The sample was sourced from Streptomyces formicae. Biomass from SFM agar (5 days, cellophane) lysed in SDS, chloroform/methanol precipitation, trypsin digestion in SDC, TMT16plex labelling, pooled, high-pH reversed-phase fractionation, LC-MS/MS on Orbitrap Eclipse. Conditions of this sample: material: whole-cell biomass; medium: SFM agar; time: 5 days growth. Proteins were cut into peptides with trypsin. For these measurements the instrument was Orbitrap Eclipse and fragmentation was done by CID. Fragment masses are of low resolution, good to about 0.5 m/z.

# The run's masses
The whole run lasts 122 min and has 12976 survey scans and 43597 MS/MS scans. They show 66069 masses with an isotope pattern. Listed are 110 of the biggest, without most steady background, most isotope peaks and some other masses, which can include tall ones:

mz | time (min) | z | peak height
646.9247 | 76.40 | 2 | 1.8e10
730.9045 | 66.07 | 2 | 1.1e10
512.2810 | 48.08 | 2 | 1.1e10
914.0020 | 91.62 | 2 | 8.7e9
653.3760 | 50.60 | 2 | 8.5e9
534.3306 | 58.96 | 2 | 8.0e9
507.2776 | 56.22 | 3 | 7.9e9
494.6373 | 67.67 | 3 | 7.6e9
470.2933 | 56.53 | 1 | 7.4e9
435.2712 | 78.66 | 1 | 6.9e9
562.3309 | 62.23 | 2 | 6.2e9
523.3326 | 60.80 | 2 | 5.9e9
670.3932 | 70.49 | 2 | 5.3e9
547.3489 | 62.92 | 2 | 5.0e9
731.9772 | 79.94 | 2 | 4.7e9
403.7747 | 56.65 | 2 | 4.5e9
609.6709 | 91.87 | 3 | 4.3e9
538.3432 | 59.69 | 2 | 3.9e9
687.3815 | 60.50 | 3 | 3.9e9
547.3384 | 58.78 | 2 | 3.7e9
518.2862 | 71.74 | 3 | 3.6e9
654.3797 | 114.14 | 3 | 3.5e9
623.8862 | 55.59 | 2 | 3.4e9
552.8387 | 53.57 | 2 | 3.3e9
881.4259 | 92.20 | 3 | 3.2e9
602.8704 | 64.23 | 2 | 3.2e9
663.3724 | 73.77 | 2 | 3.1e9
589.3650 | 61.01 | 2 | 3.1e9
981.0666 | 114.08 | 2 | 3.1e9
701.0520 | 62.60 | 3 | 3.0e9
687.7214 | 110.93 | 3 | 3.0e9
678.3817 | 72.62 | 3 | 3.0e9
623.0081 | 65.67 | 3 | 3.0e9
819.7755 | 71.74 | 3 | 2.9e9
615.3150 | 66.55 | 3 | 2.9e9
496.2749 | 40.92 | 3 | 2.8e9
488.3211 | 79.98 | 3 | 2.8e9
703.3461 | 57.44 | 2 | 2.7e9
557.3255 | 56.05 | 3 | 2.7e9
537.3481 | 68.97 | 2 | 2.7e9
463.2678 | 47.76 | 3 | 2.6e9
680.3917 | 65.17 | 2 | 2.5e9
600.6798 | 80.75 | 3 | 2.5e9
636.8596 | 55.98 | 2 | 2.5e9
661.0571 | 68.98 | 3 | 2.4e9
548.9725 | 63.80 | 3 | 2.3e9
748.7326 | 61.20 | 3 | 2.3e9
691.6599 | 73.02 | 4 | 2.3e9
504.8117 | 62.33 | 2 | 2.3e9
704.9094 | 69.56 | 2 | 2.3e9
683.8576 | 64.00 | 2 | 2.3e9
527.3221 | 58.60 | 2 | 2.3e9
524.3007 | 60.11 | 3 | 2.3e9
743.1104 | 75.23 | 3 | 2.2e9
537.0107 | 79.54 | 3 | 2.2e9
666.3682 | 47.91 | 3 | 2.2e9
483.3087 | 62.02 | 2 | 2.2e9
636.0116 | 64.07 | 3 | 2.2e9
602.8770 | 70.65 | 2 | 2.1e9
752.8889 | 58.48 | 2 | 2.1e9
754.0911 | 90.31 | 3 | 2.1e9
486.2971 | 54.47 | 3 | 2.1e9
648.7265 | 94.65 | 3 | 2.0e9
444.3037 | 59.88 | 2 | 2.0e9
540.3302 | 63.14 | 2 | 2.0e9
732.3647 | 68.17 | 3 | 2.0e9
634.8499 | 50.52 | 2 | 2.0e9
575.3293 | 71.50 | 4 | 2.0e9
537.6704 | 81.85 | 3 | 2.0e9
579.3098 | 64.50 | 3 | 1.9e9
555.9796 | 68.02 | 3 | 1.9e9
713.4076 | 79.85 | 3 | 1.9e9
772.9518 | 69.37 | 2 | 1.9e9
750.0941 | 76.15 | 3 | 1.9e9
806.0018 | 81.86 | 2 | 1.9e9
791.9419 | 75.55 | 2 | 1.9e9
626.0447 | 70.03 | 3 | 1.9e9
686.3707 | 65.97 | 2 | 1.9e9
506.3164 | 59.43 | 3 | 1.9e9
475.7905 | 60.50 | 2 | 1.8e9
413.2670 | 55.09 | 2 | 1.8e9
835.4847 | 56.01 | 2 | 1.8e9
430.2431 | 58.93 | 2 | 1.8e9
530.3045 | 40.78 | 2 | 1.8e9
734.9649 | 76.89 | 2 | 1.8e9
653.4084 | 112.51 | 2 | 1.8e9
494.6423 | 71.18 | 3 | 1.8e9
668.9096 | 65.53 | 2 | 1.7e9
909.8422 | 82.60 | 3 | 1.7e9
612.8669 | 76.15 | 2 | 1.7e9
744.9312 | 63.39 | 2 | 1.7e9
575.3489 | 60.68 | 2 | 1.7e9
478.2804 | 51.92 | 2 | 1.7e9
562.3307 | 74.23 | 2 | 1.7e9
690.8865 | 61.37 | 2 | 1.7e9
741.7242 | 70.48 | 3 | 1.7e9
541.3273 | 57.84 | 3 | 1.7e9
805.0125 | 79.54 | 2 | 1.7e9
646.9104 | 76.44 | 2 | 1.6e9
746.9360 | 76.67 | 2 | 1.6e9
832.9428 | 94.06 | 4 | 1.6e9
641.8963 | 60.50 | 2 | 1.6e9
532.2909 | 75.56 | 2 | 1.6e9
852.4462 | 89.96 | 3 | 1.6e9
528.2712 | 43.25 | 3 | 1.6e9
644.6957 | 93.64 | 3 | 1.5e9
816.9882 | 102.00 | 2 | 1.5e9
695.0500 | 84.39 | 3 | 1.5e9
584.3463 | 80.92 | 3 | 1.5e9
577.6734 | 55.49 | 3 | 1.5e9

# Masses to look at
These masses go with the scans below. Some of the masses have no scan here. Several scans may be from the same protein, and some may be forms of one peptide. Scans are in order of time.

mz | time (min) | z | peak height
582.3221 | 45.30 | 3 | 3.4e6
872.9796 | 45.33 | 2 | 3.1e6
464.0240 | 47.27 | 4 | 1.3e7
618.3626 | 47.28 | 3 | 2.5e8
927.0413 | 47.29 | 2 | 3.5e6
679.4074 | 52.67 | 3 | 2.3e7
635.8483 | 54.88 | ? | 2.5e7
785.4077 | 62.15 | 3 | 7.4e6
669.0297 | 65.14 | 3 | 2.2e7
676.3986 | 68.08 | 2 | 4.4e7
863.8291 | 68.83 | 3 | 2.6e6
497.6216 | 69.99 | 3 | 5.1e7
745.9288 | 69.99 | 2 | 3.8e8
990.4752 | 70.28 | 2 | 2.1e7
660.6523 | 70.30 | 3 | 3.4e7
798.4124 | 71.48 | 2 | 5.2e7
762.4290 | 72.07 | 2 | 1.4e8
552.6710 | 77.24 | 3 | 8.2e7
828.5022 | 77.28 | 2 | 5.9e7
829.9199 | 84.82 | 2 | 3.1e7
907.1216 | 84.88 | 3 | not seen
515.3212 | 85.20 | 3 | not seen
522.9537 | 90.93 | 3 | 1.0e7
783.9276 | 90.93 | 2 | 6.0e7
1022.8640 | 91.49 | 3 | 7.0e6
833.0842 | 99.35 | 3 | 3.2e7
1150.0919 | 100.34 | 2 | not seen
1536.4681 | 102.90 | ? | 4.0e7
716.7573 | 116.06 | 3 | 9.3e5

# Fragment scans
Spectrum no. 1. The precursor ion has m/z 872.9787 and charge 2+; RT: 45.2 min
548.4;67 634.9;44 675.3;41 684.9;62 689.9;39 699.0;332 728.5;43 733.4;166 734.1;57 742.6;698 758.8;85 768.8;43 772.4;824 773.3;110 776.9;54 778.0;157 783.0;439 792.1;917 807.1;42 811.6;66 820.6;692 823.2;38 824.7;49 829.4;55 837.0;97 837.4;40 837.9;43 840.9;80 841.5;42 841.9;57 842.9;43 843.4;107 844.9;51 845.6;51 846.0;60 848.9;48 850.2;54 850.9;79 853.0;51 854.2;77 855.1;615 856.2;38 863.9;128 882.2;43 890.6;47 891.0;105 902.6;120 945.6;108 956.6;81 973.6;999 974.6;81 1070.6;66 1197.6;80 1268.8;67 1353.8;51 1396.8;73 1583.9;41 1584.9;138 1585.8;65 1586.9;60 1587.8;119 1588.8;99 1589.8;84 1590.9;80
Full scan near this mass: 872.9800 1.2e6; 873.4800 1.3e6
What each peak is: 675.3 [y7] | 772.4 [y8] | 843.4 [y9] | 1197.6 [y13] | 1353.8 [y14] | 548.4 [b2] | 902.6 [b6] | 973.6 [b7] | 1070.6 [b8] | 1268.8 [b10] | 1396.8 [b11] | 699.0 [b11++] | 742.6 [b12++] | 792.1 [b13++] | 820.6 [b14++] | 956.6 [b7-NH3] | 945.6 [a7] | 863.9 [prec-H2O++] | 773.3 [y8 iso1] | 974.6 [b7 iso1]
Top hit: (tmtpro)-SRPGTVAPPTQSVGS, 99%

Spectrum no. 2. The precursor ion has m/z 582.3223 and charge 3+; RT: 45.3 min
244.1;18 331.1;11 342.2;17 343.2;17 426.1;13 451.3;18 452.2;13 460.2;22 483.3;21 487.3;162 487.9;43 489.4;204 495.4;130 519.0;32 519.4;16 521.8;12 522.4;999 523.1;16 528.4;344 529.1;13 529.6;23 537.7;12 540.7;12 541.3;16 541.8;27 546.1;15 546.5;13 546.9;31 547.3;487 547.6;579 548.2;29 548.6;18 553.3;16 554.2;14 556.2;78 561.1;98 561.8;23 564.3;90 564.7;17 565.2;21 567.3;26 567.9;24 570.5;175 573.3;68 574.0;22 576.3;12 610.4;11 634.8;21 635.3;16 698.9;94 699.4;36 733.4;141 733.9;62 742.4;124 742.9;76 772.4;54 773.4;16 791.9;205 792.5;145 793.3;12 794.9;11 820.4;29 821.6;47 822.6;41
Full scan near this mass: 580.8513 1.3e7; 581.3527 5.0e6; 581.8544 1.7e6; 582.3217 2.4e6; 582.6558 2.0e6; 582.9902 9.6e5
Same neutral mass as scan 1, at another charge and at about the same time. The peaks in common include that scan's b11++, b12++, b13++, b14++ and y8.
What each peak is: 772.4 [y8] | 487.3 [b7++] | 634.8 [b10++] | 698.9 [b11++] | 742.4 [b12++] | 791.9 [b13++] | 820.4 [b14++] | 460.2 [y5-NH3] | 561.1 [y6-NH3] | 733.4 [b12-H2O++] | 773.4 [y8 iso1]
Top hit: (tmtpro)-SRPGTVAPPTQSVGS, 99%

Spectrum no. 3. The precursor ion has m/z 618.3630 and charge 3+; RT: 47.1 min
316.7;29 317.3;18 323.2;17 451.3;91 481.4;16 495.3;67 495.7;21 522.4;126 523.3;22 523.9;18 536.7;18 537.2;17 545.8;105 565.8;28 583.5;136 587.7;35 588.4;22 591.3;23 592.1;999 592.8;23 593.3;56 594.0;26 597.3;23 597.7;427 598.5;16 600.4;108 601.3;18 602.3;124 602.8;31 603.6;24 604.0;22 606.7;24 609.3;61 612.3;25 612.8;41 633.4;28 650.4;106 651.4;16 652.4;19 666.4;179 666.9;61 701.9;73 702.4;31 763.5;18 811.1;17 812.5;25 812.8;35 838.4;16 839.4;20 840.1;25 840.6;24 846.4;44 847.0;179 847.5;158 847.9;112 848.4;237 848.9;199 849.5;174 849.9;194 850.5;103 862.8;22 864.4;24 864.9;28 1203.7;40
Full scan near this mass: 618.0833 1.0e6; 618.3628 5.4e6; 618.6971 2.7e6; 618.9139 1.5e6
What each peak is: 451.3 [y1] | 522.4 [y2] | 650.4 [y3] | 864.4 [y5] | 495.3 [b6++] | 545.8 [b7++] | 1203.7 [b8] | 602.3 [b8++] | 666.4 [b9++] | 701.9 [b10++] | 847.5 [y5-NH3] | 523.3 [y2 iso1] | 651.4 [y3 iso1]
Top hit: (tmtpro)-AREAQETIQAK(tmtpro), 99%

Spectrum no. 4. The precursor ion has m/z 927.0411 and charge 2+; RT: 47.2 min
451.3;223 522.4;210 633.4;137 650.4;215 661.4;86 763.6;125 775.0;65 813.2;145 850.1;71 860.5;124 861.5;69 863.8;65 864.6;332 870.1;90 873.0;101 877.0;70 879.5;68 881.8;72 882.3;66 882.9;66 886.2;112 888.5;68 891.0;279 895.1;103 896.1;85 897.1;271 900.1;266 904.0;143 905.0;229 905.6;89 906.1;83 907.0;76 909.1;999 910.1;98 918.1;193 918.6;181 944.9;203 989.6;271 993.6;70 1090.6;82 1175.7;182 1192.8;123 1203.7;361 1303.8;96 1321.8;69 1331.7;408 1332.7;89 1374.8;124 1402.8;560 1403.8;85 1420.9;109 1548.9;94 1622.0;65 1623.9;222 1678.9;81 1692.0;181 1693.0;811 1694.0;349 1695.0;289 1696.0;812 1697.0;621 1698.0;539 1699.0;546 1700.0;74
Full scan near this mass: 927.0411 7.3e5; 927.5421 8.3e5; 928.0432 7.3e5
Same neutral mass as scan 3, in a different charge state and at about the same time. The peaks in common include scan 3's b8, y1, y2, y3 and y5.
What each peak is: 451.3 [y1] | 522.4 [y2] | 650.4 [y3] | 763.6 [y4] | 864.6 [y5] | 993.6 [y6] | 1192.8 [y8] | 1321.8 [y9] | 860.5 [b5] | 989.6 [b6] | 1090.6 [b7] | 1203.7 [b8] | 1331.7 [b9] | 1402.8 [b10] | 1374.8 [a10] | 633.4 [a3 or y3-NH3] | 661.4 [b3 or y9++] | 1175.7 [y8-NH3 or a8] | 1303.8 [y9-H2O or a9] | 918.1 [prec-H2O++] | 861.5 [b5 iso1] | 1332.7 [b9 iso1] | 1403.8 [b10 iso1]
Top hit: (tmtpro)-AREAQETIQAK(tmtpro), 99%

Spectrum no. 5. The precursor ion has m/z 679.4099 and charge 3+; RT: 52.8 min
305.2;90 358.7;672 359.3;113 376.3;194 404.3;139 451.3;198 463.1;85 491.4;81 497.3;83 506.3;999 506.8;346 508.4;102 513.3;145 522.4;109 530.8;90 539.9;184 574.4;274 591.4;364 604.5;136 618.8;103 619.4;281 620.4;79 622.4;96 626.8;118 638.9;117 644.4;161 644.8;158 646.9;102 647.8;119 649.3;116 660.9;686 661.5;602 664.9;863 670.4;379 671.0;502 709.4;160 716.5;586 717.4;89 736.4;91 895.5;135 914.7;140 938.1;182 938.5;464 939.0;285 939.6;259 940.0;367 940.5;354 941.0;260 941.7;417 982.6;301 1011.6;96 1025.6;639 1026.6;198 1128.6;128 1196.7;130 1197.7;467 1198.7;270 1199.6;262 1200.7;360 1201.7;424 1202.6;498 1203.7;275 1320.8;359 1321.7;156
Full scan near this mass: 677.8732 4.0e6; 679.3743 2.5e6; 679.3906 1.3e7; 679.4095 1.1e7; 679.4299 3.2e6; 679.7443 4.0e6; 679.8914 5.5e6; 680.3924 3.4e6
What each peak is: 451.3 [y1] | 522.4 [y2] | 619.4 [y3] | 716.5 [y4] | 914.7 [y6] | 1011.6 [y7] | 506.3 [y7++] | 376.3 [b1] | 463.1 [b6++] | 1025.6 [b7] | 513.3 [b7++] | 1320.8 [b10] | 660.9 [b10++] | 709.4 [b11++] | 620.4 [y3 iso1] | 717.4 [y4 iso1] | 1026.6 [b7 iso1] | 1321.7 [b10 iso1]
Top hit: (tmtpro)-ARPTPPTPPTPPAK(tmtpro), 99%

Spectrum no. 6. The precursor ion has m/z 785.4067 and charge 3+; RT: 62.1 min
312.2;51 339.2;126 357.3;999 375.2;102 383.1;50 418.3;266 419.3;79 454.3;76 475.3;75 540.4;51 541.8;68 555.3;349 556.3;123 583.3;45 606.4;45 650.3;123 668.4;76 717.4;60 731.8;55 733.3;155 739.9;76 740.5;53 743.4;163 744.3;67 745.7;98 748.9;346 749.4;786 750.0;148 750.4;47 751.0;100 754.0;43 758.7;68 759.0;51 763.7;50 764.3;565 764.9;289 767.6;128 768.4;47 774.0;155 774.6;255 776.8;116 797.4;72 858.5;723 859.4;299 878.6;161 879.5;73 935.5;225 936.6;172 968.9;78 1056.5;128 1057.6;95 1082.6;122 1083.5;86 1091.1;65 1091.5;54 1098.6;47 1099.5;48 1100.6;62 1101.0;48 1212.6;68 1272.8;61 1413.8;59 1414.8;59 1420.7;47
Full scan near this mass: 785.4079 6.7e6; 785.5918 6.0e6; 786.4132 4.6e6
What each peak is: 312.2 [y2] | 383.1 [y3] | 454.3 [y4] | 555.3 [y5] | 668.4 [y6] | 878.6 [y8] | 935.5 [y9] | 1082.6 [y10] | 541.8 [y10++] | 606.4 [y11++] | 748.9 [y14++] | 968.9 [y19++] | 418.3 [b1] | 475.3 [b2] | 743.4 [b5] | 858.5 [b6] | 1056.5 [b8] | 1272.8 [b10] | 739.9 [y14-H2O++] | 797.4 [y15-H2O++] | 650.3 [y12++ or y6-H2O] | 419.3 [b1 iso1] | 556.3 [y5 iso1] | 744.3 [b5 iso1] | 859.4 [b6 iso1] | 879.5 [y8 iso1] | 936.6 [y9 iso1] | 1057.6 [b8 iso1] | 1083.5 [y10 iso1]
Top hit: (tmtpro)-IGPGNDPTSEM(ox)GPLITAAHR, 99%

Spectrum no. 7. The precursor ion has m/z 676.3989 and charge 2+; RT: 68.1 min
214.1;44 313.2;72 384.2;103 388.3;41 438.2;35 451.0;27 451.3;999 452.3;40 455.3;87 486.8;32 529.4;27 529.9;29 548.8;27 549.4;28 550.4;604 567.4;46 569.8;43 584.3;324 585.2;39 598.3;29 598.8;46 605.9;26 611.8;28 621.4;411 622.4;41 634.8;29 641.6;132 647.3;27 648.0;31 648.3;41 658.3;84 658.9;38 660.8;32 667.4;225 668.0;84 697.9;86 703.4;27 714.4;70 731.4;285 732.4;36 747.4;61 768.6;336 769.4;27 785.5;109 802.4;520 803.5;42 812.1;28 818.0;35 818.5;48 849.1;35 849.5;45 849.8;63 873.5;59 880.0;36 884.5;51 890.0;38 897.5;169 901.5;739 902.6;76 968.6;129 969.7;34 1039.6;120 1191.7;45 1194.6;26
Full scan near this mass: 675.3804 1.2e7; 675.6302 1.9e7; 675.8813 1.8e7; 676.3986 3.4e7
What each peak is: 451.3 [y1] | 550.4 [y2] | 621.4 [y3] | 768.6 [y4] | 897.5 [y5] | 968.6 [y6] | 1039.6 [y7] | 569.8 [y8++] | 648.0 [y10++] | 214.1 [b3] | 313.2 [b4] | 384.2 [b5] | 455.3 [b6] | 584.3 [b7] | 731.4 [b8] | 802.4 [b9] | 901.5 [b10] | 703.4 [a8] | 873.5 [a10] | 667.4 [prec-H2O++] | 452.3 [y1 iso1] | 585.2 [b7 iso1] | 622.4 [y3 iso1] | 732.4 [b8 iso1] | 769.4 [y4 iso1] | 803.5 [b9 iso1] | 902.6 [b10 iso1] | 969.7 [y6 iso1]
Top hit: GVGVAAEFAVK(tmtpro), 99%

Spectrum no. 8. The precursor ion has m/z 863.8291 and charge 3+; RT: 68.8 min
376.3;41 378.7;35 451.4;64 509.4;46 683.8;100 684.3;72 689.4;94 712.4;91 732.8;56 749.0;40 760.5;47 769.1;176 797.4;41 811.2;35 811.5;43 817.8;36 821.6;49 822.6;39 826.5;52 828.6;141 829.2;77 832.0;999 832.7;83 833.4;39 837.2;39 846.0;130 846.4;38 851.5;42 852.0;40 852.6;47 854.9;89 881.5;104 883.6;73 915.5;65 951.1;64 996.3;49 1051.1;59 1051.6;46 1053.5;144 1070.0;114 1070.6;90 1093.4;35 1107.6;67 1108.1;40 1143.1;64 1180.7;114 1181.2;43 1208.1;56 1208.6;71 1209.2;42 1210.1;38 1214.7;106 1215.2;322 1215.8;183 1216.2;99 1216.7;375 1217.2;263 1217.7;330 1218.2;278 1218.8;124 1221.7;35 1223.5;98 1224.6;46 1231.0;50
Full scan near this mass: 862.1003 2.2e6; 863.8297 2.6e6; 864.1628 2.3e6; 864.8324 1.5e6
What each peak is: 451.4 [y1] | 883.6 [y2] | 749.0 [y7++] | 915.5 [y10++] | 951.1 [y11++] | 1051.1 [y13++] | 376.3 [b1] | 689.4 [b4] | 760.5 [b5] | 1093.4 [b8] | 1221.7 [b9] | 797.4 [b12++] | 1070.0 [b14++]
Top hit: (tmtpro)-ALAEAGFEQNEEIK(tmtpro)K(tmtpro), 90%

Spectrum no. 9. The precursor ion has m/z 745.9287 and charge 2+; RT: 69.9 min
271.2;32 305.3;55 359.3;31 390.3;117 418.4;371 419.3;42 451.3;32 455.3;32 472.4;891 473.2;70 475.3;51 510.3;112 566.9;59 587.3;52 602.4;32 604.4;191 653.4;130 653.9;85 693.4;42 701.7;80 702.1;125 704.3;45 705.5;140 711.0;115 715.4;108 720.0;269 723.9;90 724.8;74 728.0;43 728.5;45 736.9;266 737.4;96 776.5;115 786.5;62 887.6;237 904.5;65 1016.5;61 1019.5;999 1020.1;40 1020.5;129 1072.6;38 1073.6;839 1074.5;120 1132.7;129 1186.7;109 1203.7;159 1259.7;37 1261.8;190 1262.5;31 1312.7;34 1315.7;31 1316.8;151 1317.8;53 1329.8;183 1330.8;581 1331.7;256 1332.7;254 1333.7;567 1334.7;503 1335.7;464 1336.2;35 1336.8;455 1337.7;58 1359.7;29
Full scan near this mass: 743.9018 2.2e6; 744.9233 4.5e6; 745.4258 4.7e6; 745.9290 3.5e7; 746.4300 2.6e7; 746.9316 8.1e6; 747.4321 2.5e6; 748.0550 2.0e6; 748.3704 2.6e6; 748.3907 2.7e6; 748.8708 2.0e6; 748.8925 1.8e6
What each peak is: 359.3 [y3] | 472.4 [y4] | 715.4 [y6] | 786.5 [y7] | 887.6 [y8] | 1016.5 [y9] | 1073.6 [y10] | 418.4 [b1] | 475.3 [b2] | 604.4 [b3] | 705.5 [b4] | 776.5 [b5] | 904.5 [b6] | 1019.5 [b7] | 1132.7 [b8] | 1203.7 [b9] | 1316.8 [b10] | 271.2 [y2-NH3] | 455.3 [y4-NH3] | 1186.7 [b9-NH3] | 390.3 [a1] | 736.9 [prec-H2O++] | 419.3 [b1 iso1] | 473.2 [y4 iso1] | 1074.5 [y10 iso1] | 1317.8 [b10 iso1]
Top hit: (tmtpro)-LGETAQDLALR, 99%

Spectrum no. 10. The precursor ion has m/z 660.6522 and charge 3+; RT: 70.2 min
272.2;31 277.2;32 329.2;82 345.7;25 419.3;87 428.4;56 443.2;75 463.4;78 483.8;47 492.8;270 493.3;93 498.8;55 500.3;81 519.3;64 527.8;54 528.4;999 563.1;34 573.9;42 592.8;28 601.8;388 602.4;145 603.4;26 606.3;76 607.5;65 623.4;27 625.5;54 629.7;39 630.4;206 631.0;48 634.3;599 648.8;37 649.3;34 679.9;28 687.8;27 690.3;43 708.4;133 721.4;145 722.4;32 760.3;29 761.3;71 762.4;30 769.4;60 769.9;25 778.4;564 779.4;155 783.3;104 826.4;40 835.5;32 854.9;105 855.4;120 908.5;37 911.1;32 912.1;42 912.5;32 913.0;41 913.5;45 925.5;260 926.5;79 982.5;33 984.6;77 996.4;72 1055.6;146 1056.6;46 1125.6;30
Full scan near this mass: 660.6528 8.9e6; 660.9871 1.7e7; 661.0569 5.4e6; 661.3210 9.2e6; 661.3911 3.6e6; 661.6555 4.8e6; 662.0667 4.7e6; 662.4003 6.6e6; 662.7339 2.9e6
What each peak is: 272.2 [y2] | 329.2 [y3] | 443.2 [y4] | 606.3 [y5] | 721.4 [y6] | 778.4 [y7] | 925.5 [y8] | 463.4 [y8++] | 996.4 [y9] | 498.8 [y9++] | 1125.6 [y10] | 708.4 [b4] | 855.4 [b5] | 984.6 [b6] | 492.8 [b6++] | 1055.6 [b7] | 528.4 [b7++] | 601.8 [b8++] | 630.4 [b9++] | 769.4 [b11++] | 826.4 [b12++] | 854.9 [b13++] | 722.4 [y6 iso1] | 779.4 [y7 iso1] | 926.5 [y8 iso1] | 1056.6 [b7 iso1]
Top hit: (tmtpro)-SNTTFEAFGDYNGPR, 99%

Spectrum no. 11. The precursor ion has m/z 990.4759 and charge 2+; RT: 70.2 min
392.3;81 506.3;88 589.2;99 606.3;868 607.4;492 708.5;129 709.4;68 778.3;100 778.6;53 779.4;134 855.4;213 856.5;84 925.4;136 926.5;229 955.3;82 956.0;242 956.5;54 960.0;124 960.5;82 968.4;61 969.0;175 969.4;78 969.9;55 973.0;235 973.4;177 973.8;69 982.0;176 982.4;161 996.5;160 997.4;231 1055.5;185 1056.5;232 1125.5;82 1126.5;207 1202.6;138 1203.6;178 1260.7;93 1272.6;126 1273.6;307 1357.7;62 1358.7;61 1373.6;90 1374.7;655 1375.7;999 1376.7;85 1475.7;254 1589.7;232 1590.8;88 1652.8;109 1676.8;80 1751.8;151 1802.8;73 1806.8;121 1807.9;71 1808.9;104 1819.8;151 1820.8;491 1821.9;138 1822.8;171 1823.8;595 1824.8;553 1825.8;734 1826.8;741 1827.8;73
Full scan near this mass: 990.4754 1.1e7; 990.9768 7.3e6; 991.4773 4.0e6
The same neutral mass as scan 10, at another charge and at about the same time. Recurring here: that scan's b4, b5, b7, y5, y7, y8, y9 and y10.
What each peak is: 606.3 [y5] | 778.3 [y7] | 925.4 [y8] | 996.5 [y9] | 1125.5 [y10] | 1272.6 [y11] | 1373.6 [y12] | 392.3 [b1] | 506.3 [b2] | 708.5 [b4] | 855.4 [b5] | 1055.5 [b7] | 1202.6 [b8] | 1374.7 [b10] | 1357.7 [b10-NH3] | 589.2 [y5-NH3 or b3-H2O] | 709.4 [b4 iso1] | 856.5 [b5 iso1] | 1358.7 [b10-NH3 iso1]
Top hit: (tmtpro)-SNTTFEAFGDYNGPR, 99%

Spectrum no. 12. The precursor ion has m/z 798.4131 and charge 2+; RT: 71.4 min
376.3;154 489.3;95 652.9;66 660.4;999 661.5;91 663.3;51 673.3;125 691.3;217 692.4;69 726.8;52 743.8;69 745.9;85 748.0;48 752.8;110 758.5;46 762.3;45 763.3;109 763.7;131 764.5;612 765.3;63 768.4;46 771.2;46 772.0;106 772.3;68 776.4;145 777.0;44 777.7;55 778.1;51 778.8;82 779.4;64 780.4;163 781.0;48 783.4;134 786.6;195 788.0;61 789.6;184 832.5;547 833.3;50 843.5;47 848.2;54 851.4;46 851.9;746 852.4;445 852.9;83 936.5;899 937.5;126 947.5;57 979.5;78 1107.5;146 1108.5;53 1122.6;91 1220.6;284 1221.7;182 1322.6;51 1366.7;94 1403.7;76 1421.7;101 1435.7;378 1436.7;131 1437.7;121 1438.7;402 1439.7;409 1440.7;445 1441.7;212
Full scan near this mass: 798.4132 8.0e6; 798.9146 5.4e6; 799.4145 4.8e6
What each peak is: 660.4 [y5] | 832.5 [y7] | 947.5 [y8] | 1107.5 [y9] | 1220.6 [y10] | 376.3 [b1] | 489.3 [b2] | 764.5 [b4] | 936.5 [b6] | 1122.6 [b7] | 1221.7 [b8] | 1322.6 [b9] | 1421.7 [b10] | 758.5 [y6-NH3] | 1403.7 [b10-H2O] | 789.6 [prec-H2O++] | 661.5 [y5 iso1] | 765.3 [b4 iso1] | 833.3 [y7 iso1] | 937.5 [b6 iso1] | 1108.5 [y9 iso1]
Top hit: (tmtpro)-AIC(cam)DGDWVTVR, 99%

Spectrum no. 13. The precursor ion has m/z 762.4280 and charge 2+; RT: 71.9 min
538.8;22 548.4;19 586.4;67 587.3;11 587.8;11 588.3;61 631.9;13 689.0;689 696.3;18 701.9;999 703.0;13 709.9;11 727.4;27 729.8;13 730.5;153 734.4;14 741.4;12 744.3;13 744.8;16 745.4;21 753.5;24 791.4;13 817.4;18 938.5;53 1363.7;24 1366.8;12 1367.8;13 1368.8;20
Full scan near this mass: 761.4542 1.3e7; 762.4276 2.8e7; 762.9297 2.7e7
What each peak is: none
Top hit: none found

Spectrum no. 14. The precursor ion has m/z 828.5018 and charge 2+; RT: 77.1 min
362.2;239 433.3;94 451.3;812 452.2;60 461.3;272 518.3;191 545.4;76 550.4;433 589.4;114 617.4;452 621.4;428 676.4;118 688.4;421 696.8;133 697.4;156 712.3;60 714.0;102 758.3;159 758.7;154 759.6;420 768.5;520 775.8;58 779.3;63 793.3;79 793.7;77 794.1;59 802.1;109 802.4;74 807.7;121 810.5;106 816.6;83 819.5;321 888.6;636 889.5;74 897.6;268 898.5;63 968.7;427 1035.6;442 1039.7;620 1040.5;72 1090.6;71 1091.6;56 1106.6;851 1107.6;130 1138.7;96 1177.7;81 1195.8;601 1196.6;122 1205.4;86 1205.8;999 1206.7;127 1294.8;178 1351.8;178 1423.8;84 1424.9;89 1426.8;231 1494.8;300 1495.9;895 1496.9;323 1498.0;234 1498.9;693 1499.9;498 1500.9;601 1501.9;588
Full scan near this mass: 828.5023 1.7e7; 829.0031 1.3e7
Against scan 7, this peptide measures about 304.21 Da heavier. The peaks in common include scan 7's y1, y2, y3, y4, y5, y6 and y7. Shifted by that mass: scan 7's b3 to 518.3, b4 to 617.4, b5 to 688.4, b6 to 759.6, b7 to 888.6.
What each peak is: 451.3 [y1] | 550.4 [y2] | 621.4 [y3] | 768.5 [y4] | 897.6 [y5] | 968.7 [y6] | 1039.7 [y7] | 1138.7 [y8] | 1195.8 [y9] | 1294.8 [y10] | 362.2 [b1] | 461.3 [b2] | 518.3 [b3] | 617.4 [b4] | 688.4 [b5] | 759.6 [b6] | 888.6 [b7] | 1035.6 [b8] | 1106.6 [b9] | 1205.8 [b10] | 589.4 [a4] | 433.3 [a2 or y1-H2O] | 1177.7 [y9-H2O or a10] | 819.5 [prec-H2O++] | 452.2 [y1 iso1] | 889.5 [b7 iso1] | 898.5 [y5 iso1] | 1040.5 [y7 iso1] | 1107.6 [b9 iso1] | 1196.6 [y9 iso1] | 1206.7 [b10 iso1]
Top hit: (tmtpro)-GVGVAAEFAVK(tmtpro), 99%

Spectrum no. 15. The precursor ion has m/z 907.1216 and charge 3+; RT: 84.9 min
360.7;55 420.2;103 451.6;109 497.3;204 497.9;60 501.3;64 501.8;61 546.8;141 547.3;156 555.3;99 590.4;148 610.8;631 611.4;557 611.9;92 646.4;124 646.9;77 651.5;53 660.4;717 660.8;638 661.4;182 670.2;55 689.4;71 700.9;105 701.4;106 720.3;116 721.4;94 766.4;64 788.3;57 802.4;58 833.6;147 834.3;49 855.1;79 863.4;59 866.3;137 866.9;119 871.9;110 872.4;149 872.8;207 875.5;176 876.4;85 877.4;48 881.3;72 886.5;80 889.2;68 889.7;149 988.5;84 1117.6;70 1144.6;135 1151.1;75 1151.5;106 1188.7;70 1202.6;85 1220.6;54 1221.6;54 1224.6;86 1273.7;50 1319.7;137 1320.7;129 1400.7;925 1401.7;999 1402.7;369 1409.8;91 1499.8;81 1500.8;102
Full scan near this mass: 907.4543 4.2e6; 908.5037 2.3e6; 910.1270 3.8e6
What each peak is: 875.5 [y8] | 988.5 [y9] | 1117.6 [y10] | 1188.7 [y11] | 1400.7 [y13] | 700.9 [y13++] | 1499.8 [y14] | 420.2 [b1] | 720.3 [b3] | 360.7 [b3++] | 833.6 [b4] | 497.3 [b5++] | 547.3 [b6++] | 1220.6 [b7] | 610.8 [b7++] | 1319.7 [b8] | 660.4 [b8++] | 766.4 [b10++] | 802.4 [b11++] | 866.3 [b12++] | 855.1 [y16-H2O++] | 555.3 [a2] | 1202.6 [b7-H2O or b18++] | 876.4 [y8 iso1] | 1320.7 [b8 iso1] | 1401.7 [y13 iso1]
Top hit: (tmtpro)-DYHIC(cam)VQVPDAELGQEMLAAR, 99%

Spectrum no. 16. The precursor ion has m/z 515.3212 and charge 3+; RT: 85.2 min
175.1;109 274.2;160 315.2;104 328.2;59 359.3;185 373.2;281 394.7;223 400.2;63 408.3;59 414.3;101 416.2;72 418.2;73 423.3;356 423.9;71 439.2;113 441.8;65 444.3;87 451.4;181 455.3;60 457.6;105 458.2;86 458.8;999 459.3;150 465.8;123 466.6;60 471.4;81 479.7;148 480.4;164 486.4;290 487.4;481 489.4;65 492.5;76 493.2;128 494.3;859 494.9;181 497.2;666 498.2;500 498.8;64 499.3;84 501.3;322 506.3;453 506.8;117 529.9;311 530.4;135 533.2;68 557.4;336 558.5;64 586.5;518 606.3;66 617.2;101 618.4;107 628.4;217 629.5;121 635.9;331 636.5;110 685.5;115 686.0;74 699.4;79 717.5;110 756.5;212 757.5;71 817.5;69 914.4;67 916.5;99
What each peak is: 175.1 [y1] | 274.2 [y2] | 373.2 [y3] | 486.4 [y4] | 557.4 [y5] | 628.4 [y6] | 315.2 [y6++] | 756.5 [y8] | 618.4 [b3] | 717.5 [b4] | 423.3 [b6++] | 916.5 [b7] | 458.8 [b7++] | 494.3 [b8++] | 529.9 [b9++] | 586.5 [b10++] | 635.9 [b11++] | 685.5 [b12++] | 414.3 [y9++ or b6-H2O++] | 558.5 [y5 iso1] | 757.5 [y8 iso1]
Top hit: (tmtpro)-ELAVAGAAALVVR, 90%

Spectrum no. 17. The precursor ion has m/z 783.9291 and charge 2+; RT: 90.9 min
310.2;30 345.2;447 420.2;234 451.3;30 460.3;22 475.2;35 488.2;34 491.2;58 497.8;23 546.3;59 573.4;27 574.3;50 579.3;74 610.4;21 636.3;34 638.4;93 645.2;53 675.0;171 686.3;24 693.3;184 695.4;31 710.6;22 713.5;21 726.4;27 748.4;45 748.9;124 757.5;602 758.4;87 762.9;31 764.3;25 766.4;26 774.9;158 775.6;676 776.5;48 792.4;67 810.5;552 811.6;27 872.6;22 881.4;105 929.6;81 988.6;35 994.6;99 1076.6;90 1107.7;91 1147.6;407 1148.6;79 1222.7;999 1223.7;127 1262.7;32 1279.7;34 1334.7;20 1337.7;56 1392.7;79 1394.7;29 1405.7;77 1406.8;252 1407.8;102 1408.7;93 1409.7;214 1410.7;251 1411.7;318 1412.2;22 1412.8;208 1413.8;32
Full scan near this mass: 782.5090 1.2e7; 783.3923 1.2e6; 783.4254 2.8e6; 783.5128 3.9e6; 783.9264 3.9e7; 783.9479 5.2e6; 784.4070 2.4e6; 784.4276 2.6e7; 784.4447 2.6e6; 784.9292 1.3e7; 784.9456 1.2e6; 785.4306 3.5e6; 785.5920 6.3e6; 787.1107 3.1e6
What each peak is: 345.2 [y3] | 460.3 [y4] | 573.4 [y5] | 757.5 [y7] | 872.6 [y8] | 929.6 [y9] | 1076.6 [y10] | 1147.6 [y11] | 574.3 [y11++] | 420.2 [b1] | 491.2 [b2] | 638.4 [b3] | 695.4 [b4] | 810.5 [b5] | 881.4 [b6] | 994.6 [b7] | 1107.7 [b8] | 1222.7 [b9] | 1279.7 [b10] | 1392.7 [b11] | 792.4 [b5-H2O] | 610.4 [a3] | 774.9 [prec-H2O++] | 758.4 [y7 iso1] | 811.6 [b5 iso1] | 1148.6 [y11 iso1] | 1223.7 [b9 iso1]
Top hit: (tmtpro)-DAFGDALLDGLR, 99%

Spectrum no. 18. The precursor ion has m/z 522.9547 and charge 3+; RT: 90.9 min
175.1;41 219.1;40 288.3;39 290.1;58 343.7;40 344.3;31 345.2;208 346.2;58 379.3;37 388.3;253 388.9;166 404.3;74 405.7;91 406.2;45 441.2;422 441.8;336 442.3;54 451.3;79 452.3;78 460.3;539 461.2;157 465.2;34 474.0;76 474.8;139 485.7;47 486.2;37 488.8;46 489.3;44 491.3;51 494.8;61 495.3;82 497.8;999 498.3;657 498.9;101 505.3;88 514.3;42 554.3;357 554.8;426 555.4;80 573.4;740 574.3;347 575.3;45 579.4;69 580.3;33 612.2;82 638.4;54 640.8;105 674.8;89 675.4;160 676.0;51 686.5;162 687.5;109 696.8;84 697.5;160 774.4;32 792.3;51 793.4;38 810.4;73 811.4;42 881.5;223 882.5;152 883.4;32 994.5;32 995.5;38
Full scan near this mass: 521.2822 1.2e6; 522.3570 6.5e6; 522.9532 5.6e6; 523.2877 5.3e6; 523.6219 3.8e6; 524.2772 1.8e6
Same neutral mass as scan 17, at another charge and at about the same time. Recurring here: that scan's b2, b3, b5, b6, b7, y3, y4 and y5.
What each peak is: 175.1 [y1] | 288.3 [y2] | 345.2 [y3] | 460.3 [y4] | 573.4 [y5] | 686.5 [y6] | 343.7 [y6++] | 379.3 [y7++] | 465.2 [y9++] | 491.3 [b2] | 638.4 [b3] | 810.4 [b5] | 881.5 [b6] | 441.2 [b6++] | 994.5 [b7] | 497.8 [b7++] | 554.3 [b8++] | 612.2 [b9++] | 640.8 [b10++] | 696.8 [b11++] | 488.8 [b7-H2O++] | 461.2 [y4 iso1] | 811.4 [b5 iso1] | 882.5 [b6 iso1]
Top hit: (tmtpro)-DAFGDALLDGLR, 99%

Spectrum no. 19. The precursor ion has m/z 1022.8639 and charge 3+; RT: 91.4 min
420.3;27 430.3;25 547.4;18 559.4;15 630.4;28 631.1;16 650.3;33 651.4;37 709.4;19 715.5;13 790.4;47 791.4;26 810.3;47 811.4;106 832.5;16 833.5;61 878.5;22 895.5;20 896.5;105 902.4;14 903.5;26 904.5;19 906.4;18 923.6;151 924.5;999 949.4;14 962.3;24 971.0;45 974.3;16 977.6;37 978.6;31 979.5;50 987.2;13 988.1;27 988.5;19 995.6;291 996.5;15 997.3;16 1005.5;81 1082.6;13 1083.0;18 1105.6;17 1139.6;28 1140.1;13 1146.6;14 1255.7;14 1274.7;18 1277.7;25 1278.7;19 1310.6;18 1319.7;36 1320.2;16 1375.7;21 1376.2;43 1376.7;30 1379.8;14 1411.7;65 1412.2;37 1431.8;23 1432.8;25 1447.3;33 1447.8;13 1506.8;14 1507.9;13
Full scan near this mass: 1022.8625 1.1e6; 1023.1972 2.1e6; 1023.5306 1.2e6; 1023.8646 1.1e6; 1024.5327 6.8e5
What each peak is: 430.3 [y4] | 630.4 [y6] | 790.4 [y7] | 903.5 [y8] | 1431.8 [y13] | 895.5 [y17++] | 878.5 [b5] | 977.6 [b6] | 1277.7 [b9] | 1375.7 [b23++] | 791.4 [y7 iso1] | 904.5 [y8 iso1] | 1278.7 [b9 iso1] | 1432.8 [y13 iso1]
Top hit: (tmtpro)-ELPAYVQTATGAEGTQELLC(cam)AELAAR, 90%

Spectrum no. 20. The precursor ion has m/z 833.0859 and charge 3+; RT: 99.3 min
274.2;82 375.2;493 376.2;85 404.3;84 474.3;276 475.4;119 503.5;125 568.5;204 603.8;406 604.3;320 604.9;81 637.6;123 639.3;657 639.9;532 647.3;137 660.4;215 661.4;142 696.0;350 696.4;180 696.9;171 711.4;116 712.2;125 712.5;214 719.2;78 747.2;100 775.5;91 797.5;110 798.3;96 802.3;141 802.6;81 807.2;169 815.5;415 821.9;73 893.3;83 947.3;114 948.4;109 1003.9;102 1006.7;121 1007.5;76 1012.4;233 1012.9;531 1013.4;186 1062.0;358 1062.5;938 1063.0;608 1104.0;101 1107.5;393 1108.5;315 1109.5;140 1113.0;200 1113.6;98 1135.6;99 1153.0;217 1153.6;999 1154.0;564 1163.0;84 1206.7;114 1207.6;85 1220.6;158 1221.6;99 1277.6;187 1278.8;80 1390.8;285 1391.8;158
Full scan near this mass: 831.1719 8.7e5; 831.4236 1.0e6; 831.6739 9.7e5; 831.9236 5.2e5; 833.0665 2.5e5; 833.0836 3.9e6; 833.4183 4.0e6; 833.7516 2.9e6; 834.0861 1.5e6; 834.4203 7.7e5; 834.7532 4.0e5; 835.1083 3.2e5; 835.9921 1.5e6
Relative to scan 12, this peptide measures about 901.42 Da heavier. The peaks in common include scan 12's y5, y8, y9 and y10. Shifted by that mass: that scan's b1 to 1277.6 (b10 here), b2 to 1390.8 (b11 here).
What each peak is: 274.2 [y2] | 375.2 [y3] | 474.3 [y4] | 660.4 [y5] | 775.5 [y6] | 947.3 [y8] | 1107.5 [y9] | 1220.6 [y10] | 404.3 [b1] | 503.5 [b2] | 893.3 [b6] | 1006.7 [b7] | 1135.6 [b8] | 568.5 [b8++] | 1206.7 [b9] | 603.8 [b9++] | 1277.6 [b10] | 639.3 [b10++] | 1390.8 [b11] | 696.0 [b11++] | 1012.9 [b16++] | 1062.5 [b17++] | 1153.0 [b19-H2O++] | 376.2 [y3 iso1] | 1007.5 [b7 iso1] | 1108.5 [y9 iso1] | 1207.6 [b9 iso1] | 1221.6 [y10 iso1] | 1278.8 [b10 iso1] | 1391.8 [b11 iso1]
Top hit: (tmtpro)-VVGDSMIEAAIC(cam)DGDWVTVR, 99%

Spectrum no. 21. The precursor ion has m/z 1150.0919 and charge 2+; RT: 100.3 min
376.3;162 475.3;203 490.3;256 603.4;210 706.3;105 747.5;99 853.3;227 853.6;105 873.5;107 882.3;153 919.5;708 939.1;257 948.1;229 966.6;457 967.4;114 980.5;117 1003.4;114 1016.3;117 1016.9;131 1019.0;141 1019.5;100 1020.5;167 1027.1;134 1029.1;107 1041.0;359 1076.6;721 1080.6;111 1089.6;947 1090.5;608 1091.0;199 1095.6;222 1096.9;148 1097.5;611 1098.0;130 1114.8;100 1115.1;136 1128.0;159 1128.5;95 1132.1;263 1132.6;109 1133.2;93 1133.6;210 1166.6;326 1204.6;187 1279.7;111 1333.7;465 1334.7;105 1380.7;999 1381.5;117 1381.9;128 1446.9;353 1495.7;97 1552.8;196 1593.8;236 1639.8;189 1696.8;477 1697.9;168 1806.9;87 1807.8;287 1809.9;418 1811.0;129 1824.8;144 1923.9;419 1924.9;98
What each peak is: 490.3 [y4] | 706.3 [y6] | 853.3 [y7] | 966.6 [y8] | 1095.6 [y9] | 1166.6 [y10] | 1279.7 [y11] | 1380.7 [y12] | 1495.7 [y13] | 1552.8 [y14] | 1639.8 [y15] | 1696.8 [y16] | 1824.8 [y17] | 1923.9 [y18] | 376.3 [b1] | 475.3 [b2] | 603.4 [b3] | 747.5 [b5] | 919.5 [b7] | 1020.5 [b8] | 1133.6 [b9] | 1204.6 [b10] | 1333.7 [b11] | 1446.9 [b12] | 1593.8 [b13] | 1809.9 [b15] | 1806.9 [y17-H2O] | 1807.8 [y17-NH3] | 1003.4 [b8-NH3] | 967.4 [y8 iso1] | 1334.7 [b11 iso1] | 1697.9 [y16 iso1] | 1811.0 [b15 iso1] | 1924.9 [y18 iso1]
Top hit: (tmtpro)-AVQGSGDTLAELFTDLDSR, 99%

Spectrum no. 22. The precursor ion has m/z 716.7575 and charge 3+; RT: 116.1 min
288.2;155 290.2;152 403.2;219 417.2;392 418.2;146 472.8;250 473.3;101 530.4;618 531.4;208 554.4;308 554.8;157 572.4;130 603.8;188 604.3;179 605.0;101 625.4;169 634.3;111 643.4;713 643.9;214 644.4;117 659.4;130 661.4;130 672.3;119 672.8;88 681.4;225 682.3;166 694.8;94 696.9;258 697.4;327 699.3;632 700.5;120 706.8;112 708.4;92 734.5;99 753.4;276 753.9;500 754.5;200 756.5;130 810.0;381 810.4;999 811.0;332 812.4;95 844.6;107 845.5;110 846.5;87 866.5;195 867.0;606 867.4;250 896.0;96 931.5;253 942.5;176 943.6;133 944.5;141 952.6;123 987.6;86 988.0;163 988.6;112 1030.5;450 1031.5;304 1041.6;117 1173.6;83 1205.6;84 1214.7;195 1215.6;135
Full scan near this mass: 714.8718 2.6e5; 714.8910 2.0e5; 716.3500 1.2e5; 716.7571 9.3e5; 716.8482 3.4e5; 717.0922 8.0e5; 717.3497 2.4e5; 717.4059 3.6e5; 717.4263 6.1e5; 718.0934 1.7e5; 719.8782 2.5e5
What each peak is: 288.2 [y2] | 417.2 [y3] | 530.4 [y4] | 643.4 [y5] | 756.5 [y6] | 942.5 [y8] | 1041.6 [y9] | 659.4 [b4] | 845.5 [b6] | 944.5 [b7] | 554.4 [b8++] | 603.8 [b9++] | 661.4 [b10++] | 697.4 [b11++] | 753.9 [b12++] | 810.4 [b13++] | 867.0 [b14++] | 987.6 [b16++] | 625.4 [y5-H2O] | 418.2 [y3 iso1] | 531.4 [y4 iso1] | 943.6 [y8 iso1]
Top hit: (tmtpro)-VAAIADVYVDALLLELR, 99%

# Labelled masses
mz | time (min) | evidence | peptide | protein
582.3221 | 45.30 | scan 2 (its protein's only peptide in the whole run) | (tmtpro)-SRPGTVAPPTQSVGS | Lipoprotein (A0A291QEL8) (rests on one peptide)
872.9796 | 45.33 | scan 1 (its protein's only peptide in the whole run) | (tmtpro)-SRPGTVAPPTQSVGS | Lipoprotein (A0A291QEL8) (rests on one peptide)
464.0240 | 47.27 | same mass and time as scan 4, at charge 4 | (tmtpro)-AREAQETIQAK(tmtpro) | Heparin binding hemagglutinin HbhA (A0A291QAW6)
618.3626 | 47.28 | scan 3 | (tmtpro)-AREAQETIQAK(tmtpro) | Heparin binding hemagglutinin HbhA (A0A291QAW6)
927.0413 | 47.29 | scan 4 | (tmtpro)-AREAQETIQAK(tmtpro) | Heparin binding hemagglutinin HbhA (A0A291QAW6)
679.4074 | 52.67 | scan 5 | (tmtpro)-ARPTPPTPPTPPAK(tmtpro) | Magnesium and cobalt transport protein CorA (A0A291QJ44)
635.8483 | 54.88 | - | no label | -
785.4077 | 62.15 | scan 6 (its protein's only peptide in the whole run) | (tmtpro)-IGPGNDPTSEM(ox)GPLITAAHR | methylmalonate-semialdehyde dehydrogenase (CoA acylating) (A0A291Q7Y1) (rests on one peptide)
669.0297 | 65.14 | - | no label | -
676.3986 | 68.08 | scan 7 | GVGVAAEFAVK(tmtpro) | Heparin binding hemagglutinin HbhA (A0A291QAW6)
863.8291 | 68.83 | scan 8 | (tmtpro)-ALAEAGFEQNEEIK(tmtpro)K(tmtpro) | Magnesium and cobalt transport protein CorA (A0A291QJ44)
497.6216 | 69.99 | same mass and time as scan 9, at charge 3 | (tmtpro)-LGETAQDLALR | Heparin binding hemagglutinin HbhA (A0A291QAW6)
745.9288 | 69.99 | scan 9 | (tmtpro)-LGETAQDLALR | Heparin binding hemagglutinin HbhA (A0A291QAW6)
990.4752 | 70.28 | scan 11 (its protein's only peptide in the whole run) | (tmtpro)-SNTTFEAFGDYNGPR | ABC-type dipeptide transport system, periplasmic component (A0A291Q7R3) (rests on one peptide)
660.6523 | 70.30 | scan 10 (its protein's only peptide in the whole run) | (tmtpro)-SNTTFEAFGDYNGPR | ABC-type dipeptide transport system, periplasmic component (A0A291Q7R3) (rests on one peptide)
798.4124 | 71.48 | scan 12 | (tmtpro)-AIC(cam)DGDWVTVR | lexA
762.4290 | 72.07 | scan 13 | no label | -
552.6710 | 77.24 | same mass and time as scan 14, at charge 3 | (tmtpro)-GVGVAAEFAVK(tmtpro) | Heparin binding hemagglutinin HbhA (A0A291QAW6)
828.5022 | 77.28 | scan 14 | (tmtpro)-GVGVAAEFAVK(tmtpro) | Heparin binding hemagglutinin HbhA (A0A291QAW6)
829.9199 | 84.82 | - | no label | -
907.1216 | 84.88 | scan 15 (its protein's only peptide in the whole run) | (tmtpro)-DYHIC(cam)VQVPDAELGQEMLAAR | VWFA domain-containing protein (A0A291Q8F1) (rests on one peptide)
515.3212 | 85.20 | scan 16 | (tmtpro)-ELAVAGAAALVVR | Putative DNA-binding protein (A0A291QMU8)
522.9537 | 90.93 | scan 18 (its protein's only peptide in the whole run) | (tmtpro)-DAFGDALLDGLR | Fructokinase (A0A291Q5M0) (rests on one peptide)
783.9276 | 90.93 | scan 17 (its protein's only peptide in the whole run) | (tmtpro)-DAFGDALLDGLR | Fructokinase (A0A291Q5M0) (rests on one peptide)
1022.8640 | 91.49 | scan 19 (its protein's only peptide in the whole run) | (tmtpro)-ELPAYVQTATGAEGTQELLC(cam)AELAAR | N-acetyltransferase domain-containing protein (A0A291QFC5) (rests on one peptide)
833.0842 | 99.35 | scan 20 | (tmtpro)-VVGDSMIEAAIC(cam)DGDWVTVR | lexA
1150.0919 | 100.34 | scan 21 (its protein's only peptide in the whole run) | (tmtpro)-AVQGSGDTLAELFTDLDSR | Molybdenum cofactor biosynthesis protein MoaD (A0A291Q997) (rests on one peptide)
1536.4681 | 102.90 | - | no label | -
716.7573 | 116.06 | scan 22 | (tmtpro)-VAAIADVYVDALLLELR | Putative DNA-binding protein (A0A291QMU8)

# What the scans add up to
- Scans 3, 4, 7, 9 and 14: 3 peptides of Heparin binding hemagglutinin HbhA (KY5_3754c, A0A291QAW6). These scans cover residues 68-78 and 93-114 of its 207 residues.
- Scans 5 and 8: 2 peptides of Magnesium and cobalt transport protein CorA (KY5_6508c, A0A291QJ44). These scans cover residues 6-19 and 324-338 of its 396 residues.
- Scans 12 and 20: 2 peptides of LexA repressor (lexA, A0ABY3WJ14). These scans cover residues 182-201 of its 262 residues.
- Scans 16 and 22: 2 peptides of Putative DNA-binding protein (KY5_7737, A0A291QMU8). These scans cover residues 71-83 and 437-453 of its 561 residues.